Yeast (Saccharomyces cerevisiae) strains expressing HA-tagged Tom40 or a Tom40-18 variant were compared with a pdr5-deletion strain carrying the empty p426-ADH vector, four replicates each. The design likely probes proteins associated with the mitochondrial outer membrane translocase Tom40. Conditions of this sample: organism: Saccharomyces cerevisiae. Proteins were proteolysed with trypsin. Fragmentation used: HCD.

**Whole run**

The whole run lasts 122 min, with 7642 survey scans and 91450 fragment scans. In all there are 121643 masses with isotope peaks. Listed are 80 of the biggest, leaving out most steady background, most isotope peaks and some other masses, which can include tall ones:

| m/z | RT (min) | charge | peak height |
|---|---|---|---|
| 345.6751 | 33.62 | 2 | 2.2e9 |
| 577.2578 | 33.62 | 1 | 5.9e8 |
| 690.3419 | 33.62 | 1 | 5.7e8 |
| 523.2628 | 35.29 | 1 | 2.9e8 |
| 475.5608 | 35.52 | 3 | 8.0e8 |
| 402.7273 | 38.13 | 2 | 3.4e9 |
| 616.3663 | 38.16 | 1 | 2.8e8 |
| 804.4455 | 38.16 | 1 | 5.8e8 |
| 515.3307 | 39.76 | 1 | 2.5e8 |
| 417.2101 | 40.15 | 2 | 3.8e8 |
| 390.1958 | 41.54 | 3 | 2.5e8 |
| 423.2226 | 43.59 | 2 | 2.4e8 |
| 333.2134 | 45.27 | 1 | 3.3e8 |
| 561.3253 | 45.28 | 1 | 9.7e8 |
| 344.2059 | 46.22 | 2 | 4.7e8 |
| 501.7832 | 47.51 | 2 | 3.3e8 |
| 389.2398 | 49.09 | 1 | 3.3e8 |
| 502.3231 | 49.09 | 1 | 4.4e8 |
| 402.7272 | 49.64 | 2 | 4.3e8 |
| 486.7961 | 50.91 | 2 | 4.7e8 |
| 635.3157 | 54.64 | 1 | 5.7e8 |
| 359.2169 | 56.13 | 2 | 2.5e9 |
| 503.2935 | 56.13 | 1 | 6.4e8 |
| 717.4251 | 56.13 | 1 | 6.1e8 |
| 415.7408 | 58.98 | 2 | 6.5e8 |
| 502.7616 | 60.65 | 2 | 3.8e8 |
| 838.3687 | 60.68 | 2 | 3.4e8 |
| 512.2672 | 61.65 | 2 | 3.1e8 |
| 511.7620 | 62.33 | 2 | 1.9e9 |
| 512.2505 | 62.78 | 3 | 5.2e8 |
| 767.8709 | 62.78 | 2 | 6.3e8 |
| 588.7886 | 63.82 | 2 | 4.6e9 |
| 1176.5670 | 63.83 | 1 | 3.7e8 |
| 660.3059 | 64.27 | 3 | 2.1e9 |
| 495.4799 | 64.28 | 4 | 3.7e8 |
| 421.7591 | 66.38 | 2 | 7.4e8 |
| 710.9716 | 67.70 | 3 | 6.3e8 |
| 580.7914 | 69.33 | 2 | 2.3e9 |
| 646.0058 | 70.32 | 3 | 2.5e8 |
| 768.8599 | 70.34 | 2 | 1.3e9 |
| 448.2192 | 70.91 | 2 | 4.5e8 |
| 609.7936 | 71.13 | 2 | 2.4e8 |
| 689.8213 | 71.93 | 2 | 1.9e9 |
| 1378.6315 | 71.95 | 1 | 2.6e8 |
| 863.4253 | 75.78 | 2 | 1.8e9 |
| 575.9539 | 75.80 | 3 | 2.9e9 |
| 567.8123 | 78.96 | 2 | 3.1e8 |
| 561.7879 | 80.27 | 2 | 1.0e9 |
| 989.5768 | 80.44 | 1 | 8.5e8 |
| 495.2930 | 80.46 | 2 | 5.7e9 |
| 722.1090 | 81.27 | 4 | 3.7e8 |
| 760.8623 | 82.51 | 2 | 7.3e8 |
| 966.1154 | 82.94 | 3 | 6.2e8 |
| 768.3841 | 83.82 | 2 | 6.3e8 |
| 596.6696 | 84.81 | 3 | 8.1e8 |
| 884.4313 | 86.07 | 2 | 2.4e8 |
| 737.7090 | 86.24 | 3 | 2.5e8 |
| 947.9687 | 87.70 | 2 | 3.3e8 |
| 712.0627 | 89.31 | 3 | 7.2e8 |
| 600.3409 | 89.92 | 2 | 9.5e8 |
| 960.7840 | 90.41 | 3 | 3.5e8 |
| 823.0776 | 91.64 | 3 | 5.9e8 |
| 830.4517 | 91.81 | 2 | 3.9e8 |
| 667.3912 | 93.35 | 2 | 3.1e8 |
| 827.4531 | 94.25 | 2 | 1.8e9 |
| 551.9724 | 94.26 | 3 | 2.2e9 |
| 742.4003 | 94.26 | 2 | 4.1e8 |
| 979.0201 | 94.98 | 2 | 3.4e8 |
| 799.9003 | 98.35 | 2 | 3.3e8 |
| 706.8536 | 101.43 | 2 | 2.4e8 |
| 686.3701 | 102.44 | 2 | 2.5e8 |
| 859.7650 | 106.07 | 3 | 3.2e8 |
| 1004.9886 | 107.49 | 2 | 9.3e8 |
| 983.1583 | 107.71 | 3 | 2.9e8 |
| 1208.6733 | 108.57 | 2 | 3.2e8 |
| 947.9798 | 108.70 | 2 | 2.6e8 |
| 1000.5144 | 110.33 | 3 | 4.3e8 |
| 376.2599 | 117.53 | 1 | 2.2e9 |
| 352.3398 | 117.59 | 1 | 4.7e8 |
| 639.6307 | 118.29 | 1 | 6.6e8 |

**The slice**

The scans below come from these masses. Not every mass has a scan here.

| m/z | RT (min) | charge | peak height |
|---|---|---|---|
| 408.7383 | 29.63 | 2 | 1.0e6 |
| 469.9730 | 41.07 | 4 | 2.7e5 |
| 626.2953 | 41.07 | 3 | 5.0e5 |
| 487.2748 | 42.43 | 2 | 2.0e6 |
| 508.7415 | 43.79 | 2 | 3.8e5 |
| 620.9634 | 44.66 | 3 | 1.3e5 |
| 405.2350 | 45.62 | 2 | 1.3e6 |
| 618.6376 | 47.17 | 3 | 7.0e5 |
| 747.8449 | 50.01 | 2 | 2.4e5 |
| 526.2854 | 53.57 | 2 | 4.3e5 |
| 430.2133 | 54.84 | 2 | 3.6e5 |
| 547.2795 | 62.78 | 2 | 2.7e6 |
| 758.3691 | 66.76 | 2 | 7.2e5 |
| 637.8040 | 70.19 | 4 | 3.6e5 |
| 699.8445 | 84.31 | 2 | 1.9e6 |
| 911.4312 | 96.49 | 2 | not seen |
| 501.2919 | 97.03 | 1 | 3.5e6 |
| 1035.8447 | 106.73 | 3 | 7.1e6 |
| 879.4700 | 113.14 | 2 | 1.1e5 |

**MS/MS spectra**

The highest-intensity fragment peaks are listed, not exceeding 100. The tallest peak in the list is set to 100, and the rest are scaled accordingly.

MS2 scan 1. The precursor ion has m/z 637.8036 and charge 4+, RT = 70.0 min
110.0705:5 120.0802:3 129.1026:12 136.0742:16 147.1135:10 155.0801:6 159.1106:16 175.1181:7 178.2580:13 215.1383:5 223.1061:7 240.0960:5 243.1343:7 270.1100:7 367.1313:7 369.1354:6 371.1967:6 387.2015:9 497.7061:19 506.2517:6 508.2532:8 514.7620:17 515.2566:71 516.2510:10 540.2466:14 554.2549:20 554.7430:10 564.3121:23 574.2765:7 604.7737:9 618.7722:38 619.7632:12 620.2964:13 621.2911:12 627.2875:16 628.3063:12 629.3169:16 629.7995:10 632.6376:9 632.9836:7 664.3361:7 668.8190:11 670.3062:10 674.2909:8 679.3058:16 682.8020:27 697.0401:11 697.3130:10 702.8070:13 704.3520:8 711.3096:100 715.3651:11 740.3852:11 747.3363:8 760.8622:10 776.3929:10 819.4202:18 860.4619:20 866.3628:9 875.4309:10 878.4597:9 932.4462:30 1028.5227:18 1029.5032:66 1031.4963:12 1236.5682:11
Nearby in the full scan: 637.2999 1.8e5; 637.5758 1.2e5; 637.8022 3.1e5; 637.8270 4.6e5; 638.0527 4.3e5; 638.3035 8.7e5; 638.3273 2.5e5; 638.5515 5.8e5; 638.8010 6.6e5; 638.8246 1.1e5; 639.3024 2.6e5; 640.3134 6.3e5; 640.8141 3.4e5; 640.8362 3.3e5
Suggested sequence: no peptide assigned

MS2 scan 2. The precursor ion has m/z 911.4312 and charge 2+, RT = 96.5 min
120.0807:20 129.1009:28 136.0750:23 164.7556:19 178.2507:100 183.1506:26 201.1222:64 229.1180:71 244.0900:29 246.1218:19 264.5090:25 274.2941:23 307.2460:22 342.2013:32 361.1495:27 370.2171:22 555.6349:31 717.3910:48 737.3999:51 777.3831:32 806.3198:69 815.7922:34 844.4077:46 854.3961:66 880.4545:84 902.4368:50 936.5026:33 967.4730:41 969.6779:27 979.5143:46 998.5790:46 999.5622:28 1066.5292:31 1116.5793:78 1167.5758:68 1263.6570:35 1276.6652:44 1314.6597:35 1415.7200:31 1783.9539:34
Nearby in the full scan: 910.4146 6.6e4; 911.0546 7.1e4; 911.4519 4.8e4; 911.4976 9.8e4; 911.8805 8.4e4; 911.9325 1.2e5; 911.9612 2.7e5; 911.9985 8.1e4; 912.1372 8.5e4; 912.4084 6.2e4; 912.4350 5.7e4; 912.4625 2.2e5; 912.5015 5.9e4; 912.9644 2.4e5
Suggested sequence: EGGYTFTVLAYTDADAK (probable, 90%)
Fragment assignments: 854.3961 [y8], 967.4730 [y9 +L], 1066.5292 [y10 +V], 1167.5758 [y11 +T], 1314.6597 [y12 +F], 1415.7200 [y13 +T], 244.0900 [b3 +EGG], 129.1009 [y1-H2O], 201.1222 [y2-NH3], 902.4368 [precursor-H2O++], 120.0807 [imm F], 136.0750 [imm Y]

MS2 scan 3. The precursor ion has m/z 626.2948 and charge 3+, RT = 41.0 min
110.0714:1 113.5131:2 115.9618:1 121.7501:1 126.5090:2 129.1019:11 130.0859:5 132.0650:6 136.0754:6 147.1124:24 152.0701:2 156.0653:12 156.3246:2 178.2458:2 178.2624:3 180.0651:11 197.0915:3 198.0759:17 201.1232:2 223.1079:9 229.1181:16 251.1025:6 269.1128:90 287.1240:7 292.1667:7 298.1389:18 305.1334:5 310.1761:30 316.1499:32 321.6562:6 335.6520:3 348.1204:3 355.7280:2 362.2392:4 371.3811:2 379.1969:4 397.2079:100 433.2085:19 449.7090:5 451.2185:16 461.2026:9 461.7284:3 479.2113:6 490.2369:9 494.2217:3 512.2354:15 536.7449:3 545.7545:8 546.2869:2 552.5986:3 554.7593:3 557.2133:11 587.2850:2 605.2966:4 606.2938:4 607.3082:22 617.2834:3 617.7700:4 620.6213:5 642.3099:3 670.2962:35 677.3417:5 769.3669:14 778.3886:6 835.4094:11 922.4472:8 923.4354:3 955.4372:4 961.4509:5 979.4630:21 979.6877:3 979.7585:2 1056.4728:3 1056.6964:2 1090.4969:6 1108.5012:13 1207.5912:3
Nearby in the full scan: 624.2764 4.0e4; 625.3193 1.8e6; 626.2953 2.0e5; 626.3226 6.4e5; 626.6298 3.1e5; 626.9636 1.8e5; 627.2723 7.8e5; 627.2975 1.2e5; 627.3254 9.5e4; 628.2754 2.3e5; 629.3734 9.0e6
Suggested sequence: M(+15.99)GHSGAIVEGSGTDAESKK (confident, 99%)
Fragment assignments: 147.1124 [y1 +K], 362.2392 [y3 +SK], 677.3417 [y6 +DAE], 778.3886 [y7 +T], 835.4094 [y8 +G], 922.4472 [y9 +S], 461.7284 [y9++], 979.4630 [y10 +G], 490.2369 [y10++], 1108.5012 [y11 +E], 554.7593 [y11++], 1207.5912 [y12 +V], 557.2133 [b6], 670.2962 [b7 +I], 335.6520 [b7++], 769.3669 [b8 +V], 449.7090 [b9++ +E], 955.4372 [b10 +G], 129.1019 [y1-H2O], 130.0859 [y1-NH3], 961.4509 [y10-H2O], 1090.4969 [y11-H2O], 545.7545 [y11-H2O++], 620.6213 [precursor-NH3+++], 110.0714 [imm H]

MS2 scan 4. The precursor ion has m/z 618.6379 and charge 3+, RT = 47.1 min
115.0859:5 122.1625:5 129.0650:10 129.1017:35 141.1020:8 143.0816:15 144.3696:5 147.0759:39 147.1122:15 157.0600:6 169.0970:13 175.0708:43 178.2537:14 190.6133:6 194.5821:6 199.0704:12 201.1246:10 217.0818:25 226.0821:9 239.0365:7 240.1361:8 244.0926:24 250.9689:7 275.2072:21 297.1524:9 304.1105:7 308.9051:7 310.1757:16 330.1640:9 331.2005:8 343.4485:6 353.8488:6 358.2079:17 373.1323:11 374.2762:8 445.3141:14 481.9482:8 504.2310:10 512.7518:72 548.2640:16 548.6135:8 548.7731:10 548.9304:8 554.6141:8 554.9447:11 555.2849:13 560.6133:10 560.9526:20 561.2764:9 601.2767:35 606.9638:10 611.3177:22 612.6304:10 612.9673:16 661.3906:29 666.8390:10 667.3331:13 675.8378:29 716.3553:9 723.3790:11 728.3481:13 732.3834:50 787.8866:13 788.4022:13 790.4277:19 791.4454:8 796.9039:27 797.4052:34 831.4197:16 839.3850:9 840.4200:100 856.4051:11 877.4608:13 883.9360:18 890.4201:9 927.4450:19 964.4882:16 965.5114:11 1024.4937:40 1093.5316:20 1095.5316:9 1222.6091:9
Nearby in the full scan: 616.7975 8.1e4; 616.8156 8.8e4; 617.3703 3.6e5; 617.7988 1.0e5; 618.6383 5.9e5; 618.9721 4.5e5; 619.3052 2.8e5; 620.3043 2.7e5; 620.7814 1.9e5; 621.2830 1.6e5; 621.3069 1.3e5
Suggested sequence: SSSELEKESSESEAVKK (confident, 99%)
Fragment assignments: 147.1122 [y1 +K], 275.2072 [y2 +K], 374.2762 [y3 +V], 445.3141 [y4 +A], 661.3906 [y6 +SE], 331.2005 [y6++], 790.4277 [y7 +E], 877.4608 [y8 +S], 964.4882 [y9 +S], 1093.5316 [y10 +E], 611.3177 [y11++ +K], 675.8378 [y12++ +E], 732.3834 [y13++ +L], 796.9039 [y14++ +E], 840.4200 [y15++ +S], 560.6133 [y15+++], 883.9360 [y16++ +S], 175.0708 [b2 +SS], 504.2310 [b5 +SEL], 890.4201 [b8 +EKE], 129.1017 [y1-H2O], 666.8390 [y12-H2O++], 667.3331 [y12-NH3++], 723.3790 [y13-H2O++], 787.8866 [y14-H2O++], 788.4022 [y14-NH3++], 831.4197 [y15-H2O++], 157.0600 [b2-H2O], 244.0926 [b3-H2O], 373.1323 [b4-H2O], 147.0759 [a2], 612.6304 [precursor-H2O+++], 612.9673 [precursor-NH3+++], 199.0704 [internal SE-H2O], 217.0818 [internal SE], 330.1640 [internal SEL], 797.4052 [y14++ M+1]

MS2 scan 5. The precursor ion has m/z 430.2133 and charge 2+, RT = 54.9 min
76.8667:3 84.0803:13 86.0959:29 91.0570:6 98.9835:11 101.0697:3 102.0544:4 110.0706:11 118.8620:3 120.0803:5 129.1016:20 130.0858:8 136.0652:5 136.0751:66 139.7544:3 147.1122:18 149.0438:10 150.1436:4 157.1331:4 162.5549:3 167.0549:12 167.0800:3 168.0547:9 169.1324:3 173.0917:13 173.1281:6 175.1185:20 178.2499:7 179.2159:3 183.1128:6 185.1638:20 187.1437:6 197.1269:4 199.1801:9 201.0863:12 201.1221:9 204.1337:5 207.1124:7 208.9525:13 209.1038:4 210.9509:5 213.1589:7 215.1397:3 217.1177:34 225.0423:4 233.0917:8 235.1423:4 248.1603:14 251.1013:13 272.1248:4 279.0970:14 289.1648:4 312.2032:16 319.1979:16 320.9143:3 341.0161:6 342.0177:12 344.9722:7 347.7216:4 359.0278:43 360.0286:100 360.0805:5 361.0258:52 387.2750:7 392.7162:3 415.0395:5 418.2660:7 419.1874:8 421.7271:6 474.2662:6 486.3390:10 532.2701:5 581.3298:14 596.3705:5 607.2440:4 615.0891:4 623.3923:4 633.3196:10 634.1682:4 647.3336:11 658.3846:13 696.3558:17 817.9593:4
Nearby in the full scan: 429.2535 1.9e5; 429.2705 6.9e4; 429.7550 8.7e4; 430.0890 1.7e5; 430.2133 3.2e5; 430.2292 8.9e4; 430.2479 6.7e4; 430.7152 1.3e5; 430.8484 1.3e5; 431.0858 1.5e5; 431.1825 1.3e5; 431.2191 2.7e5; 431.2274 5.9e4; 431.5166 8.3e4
Suggested sequence: YDYVATK (confident, 99%)
Fragment assignments: 147.1122 [y1 +K], 248.1603 [y2 +T], 319.1979 [y3 +A], 418.2660 [y4 +V], 581.3298 [y5 +Y], 696.3558 [y6 +D], 279.0970 [b2 +YD], 129.1016 [y1-H2O], 130.0858 [y1-NH3], 201.1221 [y4-NH3++], 251.1013 [a2], 84.0803 [imm K-NH3], 136.0751 [imm Y]

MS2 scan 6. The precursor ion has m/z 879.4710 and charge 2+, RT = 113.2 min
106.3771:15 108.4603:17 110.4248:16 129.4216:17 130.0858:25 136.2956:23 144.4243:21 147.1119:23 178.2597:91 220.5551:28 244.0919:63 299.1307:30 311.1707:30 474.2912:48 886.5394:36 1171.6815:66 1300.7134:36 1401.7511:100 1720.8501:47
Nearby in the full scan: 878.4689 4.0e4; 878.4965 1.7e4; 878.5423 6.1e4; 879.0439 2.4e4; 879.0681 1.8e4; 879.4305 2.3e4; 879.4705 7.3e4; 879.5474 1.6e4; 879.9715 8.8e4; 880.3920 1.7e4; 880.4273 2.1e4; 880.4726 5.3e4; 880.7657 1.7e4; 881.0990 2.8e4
Suggested sequence: GEGITEGLDWLIDVIK (probable, 90%)
Fragment assignments: 147.1119 [y1 +K], 474.2912 [y4 +DVI], 886.5394 [y7 +WLI], 1171.6815 [y10 +GLD], 1300.7134 [y11 +E], 1401.7511 [y12 +T], 244.0919 [b3 +GEG], 130.0858 [y1-NH3]

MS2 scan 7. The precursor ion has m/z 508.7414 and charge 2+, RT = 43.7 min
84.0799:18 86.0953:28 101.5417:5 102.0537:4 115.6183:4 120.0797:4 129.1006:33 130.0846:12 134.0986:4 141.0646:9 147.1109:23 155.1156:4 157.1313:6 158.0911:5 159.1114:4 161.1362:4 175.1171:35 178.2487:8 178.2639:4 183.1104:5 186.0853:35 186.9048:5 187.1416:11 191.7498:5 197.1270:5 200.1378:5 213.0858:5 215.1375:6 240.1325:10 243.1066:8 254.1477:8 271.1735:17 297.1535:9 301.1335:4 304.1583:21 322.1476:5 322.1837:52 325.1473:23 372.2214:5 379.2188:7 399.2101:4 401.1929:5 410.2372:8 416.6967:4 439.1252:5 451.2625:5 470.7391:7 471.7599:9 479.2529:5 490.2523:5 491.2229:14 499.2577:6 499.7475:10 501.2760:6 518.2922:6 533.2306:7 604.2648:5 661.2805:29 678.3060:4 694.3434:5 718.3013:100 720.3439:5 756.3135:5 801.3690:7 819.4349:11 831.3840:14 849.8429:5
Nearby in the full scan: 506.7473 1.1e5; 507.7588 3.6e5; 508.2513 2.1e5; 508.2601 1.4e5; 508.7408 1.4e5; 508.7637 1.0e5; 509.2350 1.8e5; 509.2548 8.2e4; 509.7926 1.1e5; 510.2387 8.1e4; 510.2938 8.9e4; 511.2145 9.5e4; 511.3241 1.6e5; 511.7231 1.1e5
Suggested sequence: GGALGGANDER (confident, 99%)
Fragment assignments: 175.1171 [y1 +R], 304.1583 [y2 +E], 533.2306 [y4 +ND], 604.2648 [y5 +A], 661.2805 [y6 +G], 718.3013 [y7 +G], 831.3840 [y8 +L], 186.0853 [b3 +GGA], 322.1476 [y6-H2O++], 158.0911 [a3], 243.1066 [internal GAN], 86.0953 [imm L/I], 102.0537 [imm E]

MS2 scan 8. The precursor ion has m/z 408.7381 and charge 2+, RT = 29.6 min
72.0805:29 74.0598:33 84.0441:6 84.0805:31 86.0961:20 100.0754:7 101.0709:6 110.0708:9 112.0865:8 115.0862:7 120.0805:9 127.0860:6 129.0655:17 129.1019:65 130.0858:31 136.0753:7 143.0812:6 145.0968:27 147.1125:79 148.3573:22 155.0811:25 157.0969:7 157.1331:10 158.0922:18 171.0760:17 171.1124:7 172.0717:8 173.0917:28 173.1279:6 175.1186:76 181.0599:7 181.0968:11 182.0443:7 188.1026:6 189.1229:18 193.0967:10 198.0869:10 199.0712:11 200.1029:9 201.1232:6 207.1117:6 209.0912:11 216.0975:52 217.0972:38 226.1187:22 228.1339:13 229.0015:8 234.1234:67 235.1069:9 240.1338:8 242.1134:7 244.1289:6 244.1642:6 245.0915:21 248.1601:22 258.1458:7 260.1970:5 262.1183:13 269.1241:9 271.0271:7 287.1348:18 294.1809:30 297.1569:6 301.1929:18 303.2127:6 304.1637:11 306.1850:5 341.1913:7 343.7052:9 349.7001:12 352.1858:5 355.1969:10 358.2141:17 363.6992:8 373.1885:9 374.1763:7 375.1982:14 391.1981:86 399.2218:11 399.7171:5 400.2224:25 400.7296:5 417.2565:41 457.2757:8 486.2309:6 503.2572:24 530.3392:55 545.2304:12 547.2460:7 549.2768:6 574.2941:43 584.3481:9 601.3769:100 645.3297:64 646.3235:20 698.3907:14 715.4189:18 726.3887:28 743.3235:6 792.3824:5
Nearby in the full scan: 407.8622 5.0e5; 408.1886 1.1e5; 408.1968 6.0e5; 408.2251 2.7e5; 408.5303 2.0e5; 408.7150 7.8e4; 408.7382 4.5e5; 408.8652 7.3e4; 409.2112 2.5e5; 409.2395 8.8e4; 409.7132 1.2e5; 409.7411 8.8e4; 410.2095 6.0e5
Suggested sequence: TNALNKR (confident, 99%)
Fragment assignments: 175.1186 [y1 +R], 303.2127 [y2 +K], 417.2565 [y3 +N], 530.3392 [y4 +L], 601.3769 [y5 +A], 301.1929 [y5++], 715.4189 [y6 +N], 358.2141 [y6++], 216.0975 [b2 +TN], 287.1348 [b3 +A], 400.2224 [b4 +L], 158.0922 [y1-NH3], 584.3481 [y5-NH3], 698.3907 [y6-NH3], 349.7001 [y6-NH3++], 198.0869 [b2-H2O], 199.0712 [b2-NH3], 269.1241 [b3-H2O], 74.0598 [a1], 188.1026 [a2], 84.0805 [imm K-NH3], 86.0961 [imm L/I], 112.0865 [imm R-NH3]

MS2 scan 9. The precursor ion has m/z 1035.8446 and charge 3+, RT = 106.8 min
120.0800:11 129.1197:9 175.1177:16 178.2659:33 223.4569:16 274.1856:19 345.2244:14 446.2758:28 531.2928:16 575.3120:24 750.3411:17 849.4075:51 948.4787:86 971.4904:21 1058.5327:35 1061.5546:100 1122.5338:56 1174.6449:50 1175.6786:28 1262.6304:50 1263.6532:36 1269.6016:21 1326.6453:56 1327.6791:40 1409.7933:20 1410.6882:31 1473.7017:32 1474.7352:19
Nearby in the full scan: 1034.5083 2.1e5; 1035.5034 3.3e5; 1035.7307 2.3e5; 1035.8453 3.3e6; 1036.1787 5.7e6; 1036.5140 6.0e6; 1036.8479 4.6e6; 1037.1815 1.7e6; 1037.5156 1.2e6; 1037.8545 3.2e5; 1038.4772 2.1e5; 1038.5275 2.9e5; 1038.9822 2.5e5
Suggested sequence: ASHPELDVVLIQGDSAFGFSAM(+15.99)EIETAVR (confident, 99%)
Fragment assignments: 175.1177 [y1 +R], 274.1856 [y2 +V], 345.2244 [y3 +A], 446.2758 [y4 +T], 575.3120 [y5 +E], 1122.5338 [y10], 1269.6016 [y11 +F], 1326.6453 [y12 +G], 1473.7017 [y13 +F], 750.3411 [b7], 849.4075 [b8 +V], 948.4787 [b9 +V], 1061.5546 [b10 +L], 531.2928 [b10++], 1174.6449 [b11 +I], 1474.7352 [b14 +QGD], 1262.6304 [y12-CH4SO], 120.0800 [imm F]

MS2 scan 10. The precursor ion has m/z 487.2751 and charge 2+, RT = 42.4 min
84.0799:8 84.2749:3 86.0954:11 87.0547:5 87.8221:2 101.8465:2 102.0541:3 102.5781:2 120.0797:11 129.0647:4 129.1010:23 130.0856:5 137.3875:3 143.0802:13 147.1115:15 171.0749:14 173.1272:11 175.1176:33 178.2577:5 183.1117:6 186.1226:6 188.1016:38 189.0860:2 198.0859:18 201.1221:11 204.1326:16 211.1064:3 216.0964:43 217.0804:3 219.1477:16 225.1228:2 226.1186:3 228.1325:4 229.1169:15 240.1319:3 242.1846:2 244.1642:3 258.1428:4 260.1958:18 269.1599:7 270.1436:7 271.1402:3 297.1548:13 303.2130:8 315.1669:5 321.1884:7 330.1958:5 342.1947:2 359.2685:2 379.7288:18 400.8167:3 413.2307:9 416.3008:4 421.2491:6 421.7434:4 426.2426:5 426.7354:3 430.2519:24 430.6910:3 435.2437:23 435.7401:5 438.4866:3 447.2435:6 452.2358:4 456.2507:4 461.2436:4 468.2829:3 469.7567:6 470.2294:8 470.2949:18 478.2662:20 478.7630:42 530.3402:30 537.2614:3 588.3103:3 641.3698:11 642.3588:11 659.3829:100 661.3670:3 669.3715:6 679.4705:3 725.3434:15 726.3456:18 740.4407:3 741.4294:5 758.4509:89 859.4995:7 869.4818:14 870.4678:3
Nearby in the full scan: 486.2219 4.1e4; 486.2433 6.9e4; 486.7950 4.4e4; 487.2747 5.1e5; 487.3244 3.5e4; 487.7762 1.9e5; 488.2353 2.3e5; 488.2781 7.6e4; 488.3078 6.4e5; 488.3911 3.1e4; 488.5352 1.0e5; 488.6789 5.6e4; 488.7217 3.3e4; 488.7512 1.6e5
Suggested sequence: NTVENLKR (confident, 99%)
Fragment assignments: 175.1176 [y1 +R], 303.2130 [y2 +K], 416.3008 [y3 +L], 530.3402 [y4 +N], 659.3829 [y5 +E], 330.1958 [y5++], 758.4509 [y6 +V], 379.7288 [y6++], 859.4995 [y7 +T], 430.2519 [y7++], 216.0964 [b2 +NT], 315.1669 [b3 +V], 641.3698 [y5-H2O], 642.3588 [y5-NH3], 321.1884 [y5-H2O++], 740.4407 [y6-H2O], 741.4294 [y6-NH3], 421.2491 [y7-H2O++], 421.7434 [y7-NH3++], 198.0859 [b2-H2O], 297.1548 [b3-H2O], 87.0547 [a1], 188.1016 [a2], 478.2662 [precursor-H2O++], 478.7630 [precursor-NH3++], 173.1272 [internal TV-CO], 183.1117 [internal TV-H2O], 201.1221 [internal TV], 211.1064 [internal VE-H2O], 228.1325 [internal NL], 229.1169 [internal VE], 242.1846 [internal LK], 84.0799 [imm K-NH3], 86.0954 [imm L/I], 102.0541 [imm E]

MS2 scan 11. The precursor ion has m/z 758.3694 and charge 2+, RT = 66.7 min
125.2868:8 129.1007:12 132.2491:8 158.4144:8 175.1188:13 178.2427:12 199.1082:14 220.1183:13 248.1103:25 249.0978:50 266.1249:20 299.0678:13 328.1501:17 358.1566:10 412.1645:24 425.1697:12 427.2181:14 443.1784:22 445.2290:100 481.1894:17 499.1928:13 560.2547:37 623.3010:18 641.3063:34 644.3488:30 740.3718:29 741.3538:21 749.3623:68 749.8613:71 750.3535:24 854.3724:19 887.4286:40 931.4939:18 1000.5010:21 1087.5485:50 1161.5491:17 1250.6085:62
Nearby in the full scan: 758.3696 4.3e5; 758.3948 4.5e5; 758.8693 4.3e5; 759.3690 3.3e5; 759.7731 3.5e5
Suggested sequence: QHYSLQDLQNNR (confident, 99%)
Fragment assignments: 175.1188 [y1 +R], 644.3488 [y5], 887.4286 [y7 +QD], 1087.5485 [y9 +SL], 1250.6085 [y10 +Y], 266.1249 [b2 +QH], 741.3538 [y6-H2O], 248.1103 [b2-H2O], 249.0978 [b2-NH3], 412.1645 [b3-NH3], 499.1928 [b4-NH3], 854.3724 [b7-H2O], 749.3623 [precursor-H2O++], 749.8613 [precursor-NH3++]

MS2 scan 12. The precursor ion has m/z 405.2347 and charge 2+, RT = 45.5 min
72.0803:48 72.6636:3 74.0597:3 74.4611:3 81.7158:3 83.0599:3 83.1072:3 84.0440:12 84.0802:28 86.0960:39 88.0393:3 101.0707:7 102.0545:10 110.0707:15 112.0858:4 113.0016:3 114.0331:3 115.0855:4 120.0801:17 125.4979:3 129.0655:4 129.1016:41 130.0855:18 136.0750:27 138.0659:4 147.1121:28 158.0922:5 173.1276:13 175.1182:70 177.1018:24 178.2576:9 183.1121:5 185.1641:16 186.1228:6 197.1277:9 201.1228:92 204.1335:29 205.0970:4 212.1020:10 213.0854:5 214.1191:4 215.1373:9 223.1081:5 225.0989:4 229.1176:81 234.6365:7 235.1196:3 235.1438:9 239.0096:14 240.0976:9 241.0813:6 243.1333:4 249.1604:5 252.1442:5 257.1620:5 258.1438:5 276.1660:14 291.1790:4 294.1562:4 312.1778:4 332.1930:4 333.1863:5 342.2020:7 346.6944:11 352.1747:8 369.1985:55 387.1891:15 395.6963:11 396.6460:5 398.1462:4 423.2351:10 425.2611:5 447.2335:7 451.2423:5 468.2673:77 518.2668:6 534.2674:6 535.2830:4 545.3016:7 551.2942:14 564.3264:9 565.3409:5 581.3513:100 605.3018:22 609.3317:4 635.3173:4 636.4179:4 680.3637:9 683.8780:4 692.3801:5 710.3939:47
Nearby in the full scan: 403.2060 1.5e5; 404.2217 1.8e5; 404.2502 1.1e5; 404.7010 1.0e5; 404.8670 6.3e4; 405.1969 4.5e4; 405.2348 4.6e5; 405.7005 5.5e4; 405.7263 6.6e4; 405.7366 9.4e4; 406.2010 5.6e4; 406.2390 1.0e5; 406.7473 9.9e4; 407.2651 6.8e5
Suggested sequence: VEIVGHR (confident, 99%)
Fragment assignments: 175.1182 [y1 +R], 312.1778 [y2 +H], 369.1985 [y3 +G], 468.2673 [y4 +V], 234.6365 [y4++], 581.3513 [y5 +I], 291.1790 [y5++], 710.3939 [y6 +E], 229.1176 [b2 +VE], 342.2020 [b3 +I], 158.0922 [y1-NH3], 352.1747 [y3-NH3], 451.2423 [y4-NH3], 564.3264 [y5-NH3], 692.3801 [y6-H2O], 346.6944 [y6-H2O++], 201.1228 [a2], 215.1373 [internal EI-CO], 243.1333 [internal EI], 294.1562 [internal VGH], 72.0803 [imm V], 84.0440 [imm E-H2O], 86.0960 [imm L/I], 102.0545 [imm E], 110.0707 [imm H], 112.0858 [imm R-NH3]

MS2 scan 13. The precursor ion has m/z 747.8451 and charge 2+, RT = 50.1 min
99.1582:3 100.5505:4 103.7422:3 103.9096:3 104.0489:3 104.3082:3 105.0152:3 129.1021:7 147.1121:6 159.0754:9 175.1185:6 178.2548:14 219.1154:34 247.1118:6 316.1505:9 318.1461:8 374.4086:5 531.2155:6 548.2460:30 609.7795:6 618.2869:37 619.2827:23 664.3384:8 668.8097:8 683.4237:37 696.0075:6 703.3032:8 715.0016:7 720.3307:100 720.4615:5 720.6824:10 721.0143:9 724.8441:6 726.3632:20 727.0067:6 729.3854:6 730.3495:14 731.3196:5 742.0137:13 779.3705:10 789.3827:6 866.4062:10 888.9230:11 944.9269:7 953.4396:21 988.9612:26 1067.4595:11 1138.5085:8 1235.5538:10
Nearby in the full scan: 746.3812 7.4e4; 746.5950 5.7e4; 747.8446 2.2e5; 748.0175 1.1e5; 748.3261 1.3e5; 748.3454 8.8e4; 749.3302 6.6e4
Suggested sequence: SATPANSSN(+0.98)GANFQK (confident, 98%)
Fragment assignments: 147.1121 [y1 +K], 664.3384 [y6], 779.3705 [y7 +N(+0.98)], 866.4062 [y8 +S], 953.4396 [y9 +S], 1067.4595 [y10 +N], 1138.5085 [y11 +A], 1235.5538 [y12 +P], 618.2869 [y12++], 668.8097 [y13++ +T], 159.0754 [b2 +SA], 129.1021 [y1-H2O], 609.7795 [y12-NH3++]

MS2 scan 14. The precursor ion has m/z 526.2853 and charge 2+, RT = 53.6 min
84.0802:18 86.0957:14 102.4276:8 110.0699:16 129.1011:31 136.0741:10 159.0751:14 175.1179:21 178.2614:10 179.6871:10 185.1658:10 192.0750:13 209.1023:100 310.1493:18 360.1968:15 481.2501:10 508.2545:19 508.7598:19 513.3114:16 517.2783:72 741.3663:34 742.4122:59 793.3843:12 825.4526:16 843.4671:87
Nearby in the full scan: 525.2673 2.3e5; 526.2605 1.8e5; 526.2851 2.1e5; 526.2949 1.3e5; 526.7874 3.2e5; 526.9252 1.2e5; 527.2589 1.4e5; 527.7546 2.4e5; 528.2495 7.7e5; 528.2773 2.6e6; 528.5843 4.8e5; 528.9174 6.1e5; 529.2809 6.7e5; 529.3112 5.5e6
Suggested sequence: AHTGATPIAGR (probable, 85%)
Fragment assignments: 175.1179 [y1 +R], 513.3114 [y5], 742.4122 [y8 +GAT], 843.4671 [y9 +T], 209.1023 [b2 +AH], 310.1493 [b3 +T], 825.4526 [y9-H2O], 517.2783 [precursor-H2O++], 159.0751 [internal TG], 86.0957 [imm L/I], 110.0699 [imm H]

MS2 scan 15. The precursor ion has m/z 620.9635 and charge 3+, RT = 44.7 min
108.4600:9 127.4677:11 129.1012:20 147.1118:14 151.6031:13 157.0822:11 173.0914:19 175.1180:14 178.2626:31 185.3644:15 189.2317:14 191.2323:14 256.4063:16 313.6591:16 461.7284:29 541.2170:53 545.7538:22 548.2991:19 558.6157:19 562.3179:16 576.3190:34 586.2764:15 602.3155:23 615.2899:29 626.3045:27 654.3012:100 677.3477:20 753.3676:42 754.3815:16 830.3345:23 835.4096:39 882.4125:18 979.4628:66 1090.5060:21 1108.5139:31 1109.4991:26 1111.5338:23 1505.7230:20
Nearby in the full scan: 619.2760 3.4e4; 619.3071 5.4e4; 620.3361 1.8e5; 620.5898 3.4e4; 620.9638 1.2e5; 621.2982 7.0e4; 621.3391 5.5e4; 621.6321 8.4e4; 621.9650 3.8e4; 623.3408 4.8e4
Compared with scan 3, this peptide measures about 15.99 Da lighter. The peaks in common include that scan's y1, y6, y8, y9++, y10 and y11. Shifted by that mass: scan 3's b6 to 541.2170, b7 to 654.3012, b8 to 753.3676.
Suggested sequence: MGHSGAIVEGSGTDAESKK (confident, 99%)
Fragment assignments: 147.1118 [y1 +K], 562.3179 [y5], 677.3477 [y6 +D], 835.4096 [y8 +GT], 461.7284 [y9++ +S], 979.4628 [y10 +G], 1108.5139 [y11 +E], 541.2170 [b6], 654.3012 [b7 +I], 753.3676 [b8 +V], 882.4125 [b9 +E], 129.1012 [y1-H2O], 1090.5060 [y11-H2O], 545.7538 [y11-H2O++], 626.3045 [a7], 615.2899 [precursor-NH3+++]

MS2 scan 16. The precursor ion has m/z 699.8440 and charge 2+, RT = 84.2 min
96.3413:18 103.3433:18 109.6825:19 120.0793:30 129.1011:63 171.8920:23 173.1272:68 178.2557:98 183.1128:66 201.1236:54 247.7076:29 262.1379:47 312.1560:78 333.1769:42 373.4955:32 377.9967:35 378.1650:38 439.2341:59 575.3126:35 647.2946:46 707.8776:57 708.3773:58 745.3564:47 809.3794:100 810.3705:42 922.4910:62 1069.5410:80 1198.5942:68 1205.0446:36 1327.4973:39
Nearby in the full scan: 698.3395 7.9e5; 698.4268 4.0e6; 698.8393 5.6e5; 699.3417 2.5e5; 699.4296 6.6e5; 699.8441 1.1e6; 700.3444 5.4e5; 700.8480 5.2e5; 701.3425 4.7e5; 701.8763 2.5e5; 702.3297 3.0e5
Suggested sequence: VTEFLSM(+15.99)ELAKD (confident, 99%)
Fragment assignments: 262.1379 [y2 +KD], 333.1769 [y3 +A], 575.3126 [y5 +EL], 809.3794 [y7 +SM(+15.99)], 1069.5410 [y9 +FL], 1198.5942 [y10 +E], 201.1236 [b2 +VT], 183.1128 [b2-H2O], 312.1560 [b3-H2O], 173.1272 [a2], 378.1650 [internal TEF], 120.0793 [imm F]

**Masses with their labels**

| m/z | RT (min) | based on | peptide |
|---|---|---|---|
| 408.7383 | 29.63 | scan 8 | TNALNKR |
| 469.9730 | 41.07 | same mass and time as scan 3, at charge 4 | M(+15.99)GHSGAIVEGSGTDAESKK |
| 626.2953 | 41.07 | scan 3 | M(+15.99)GHSGAIVEGSGTDAESKK |
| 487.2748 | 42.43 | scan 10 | NTVENLKR |
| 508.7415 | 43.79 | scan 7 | GGALGGANDER |
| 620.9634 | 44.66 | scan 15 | MGHSGAIVEGSGTDAESKK |
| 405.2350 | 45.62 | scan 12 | VEIVGHR |
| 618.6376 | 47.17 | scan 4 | SSSELEKESSESEAVKK |
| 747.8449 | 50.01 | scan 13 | SATPANSSN(+0.98)GANFQK |
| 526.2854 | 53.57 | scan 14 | AHTGATPIAGR |
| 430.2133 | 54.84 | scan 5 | YDYVATK |
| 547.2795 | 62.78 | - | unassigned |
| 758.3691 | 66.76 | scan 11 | QHYSLQDLQNNR |
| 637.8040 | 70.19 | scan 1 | unassigned |
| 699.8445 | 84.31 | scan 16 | VTEFLSM(+15.99)ELAKD |
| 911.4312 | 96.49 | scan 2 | EGGYTFTVLAYTDADAK |
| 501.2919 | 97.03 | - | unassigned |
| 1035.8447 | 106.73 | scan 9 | ASHPELDVVLIQGDSAFGFSAM(+15.99)EIETAVR |
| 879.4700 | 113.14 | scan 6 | GEGITEGLDWLIDVIK |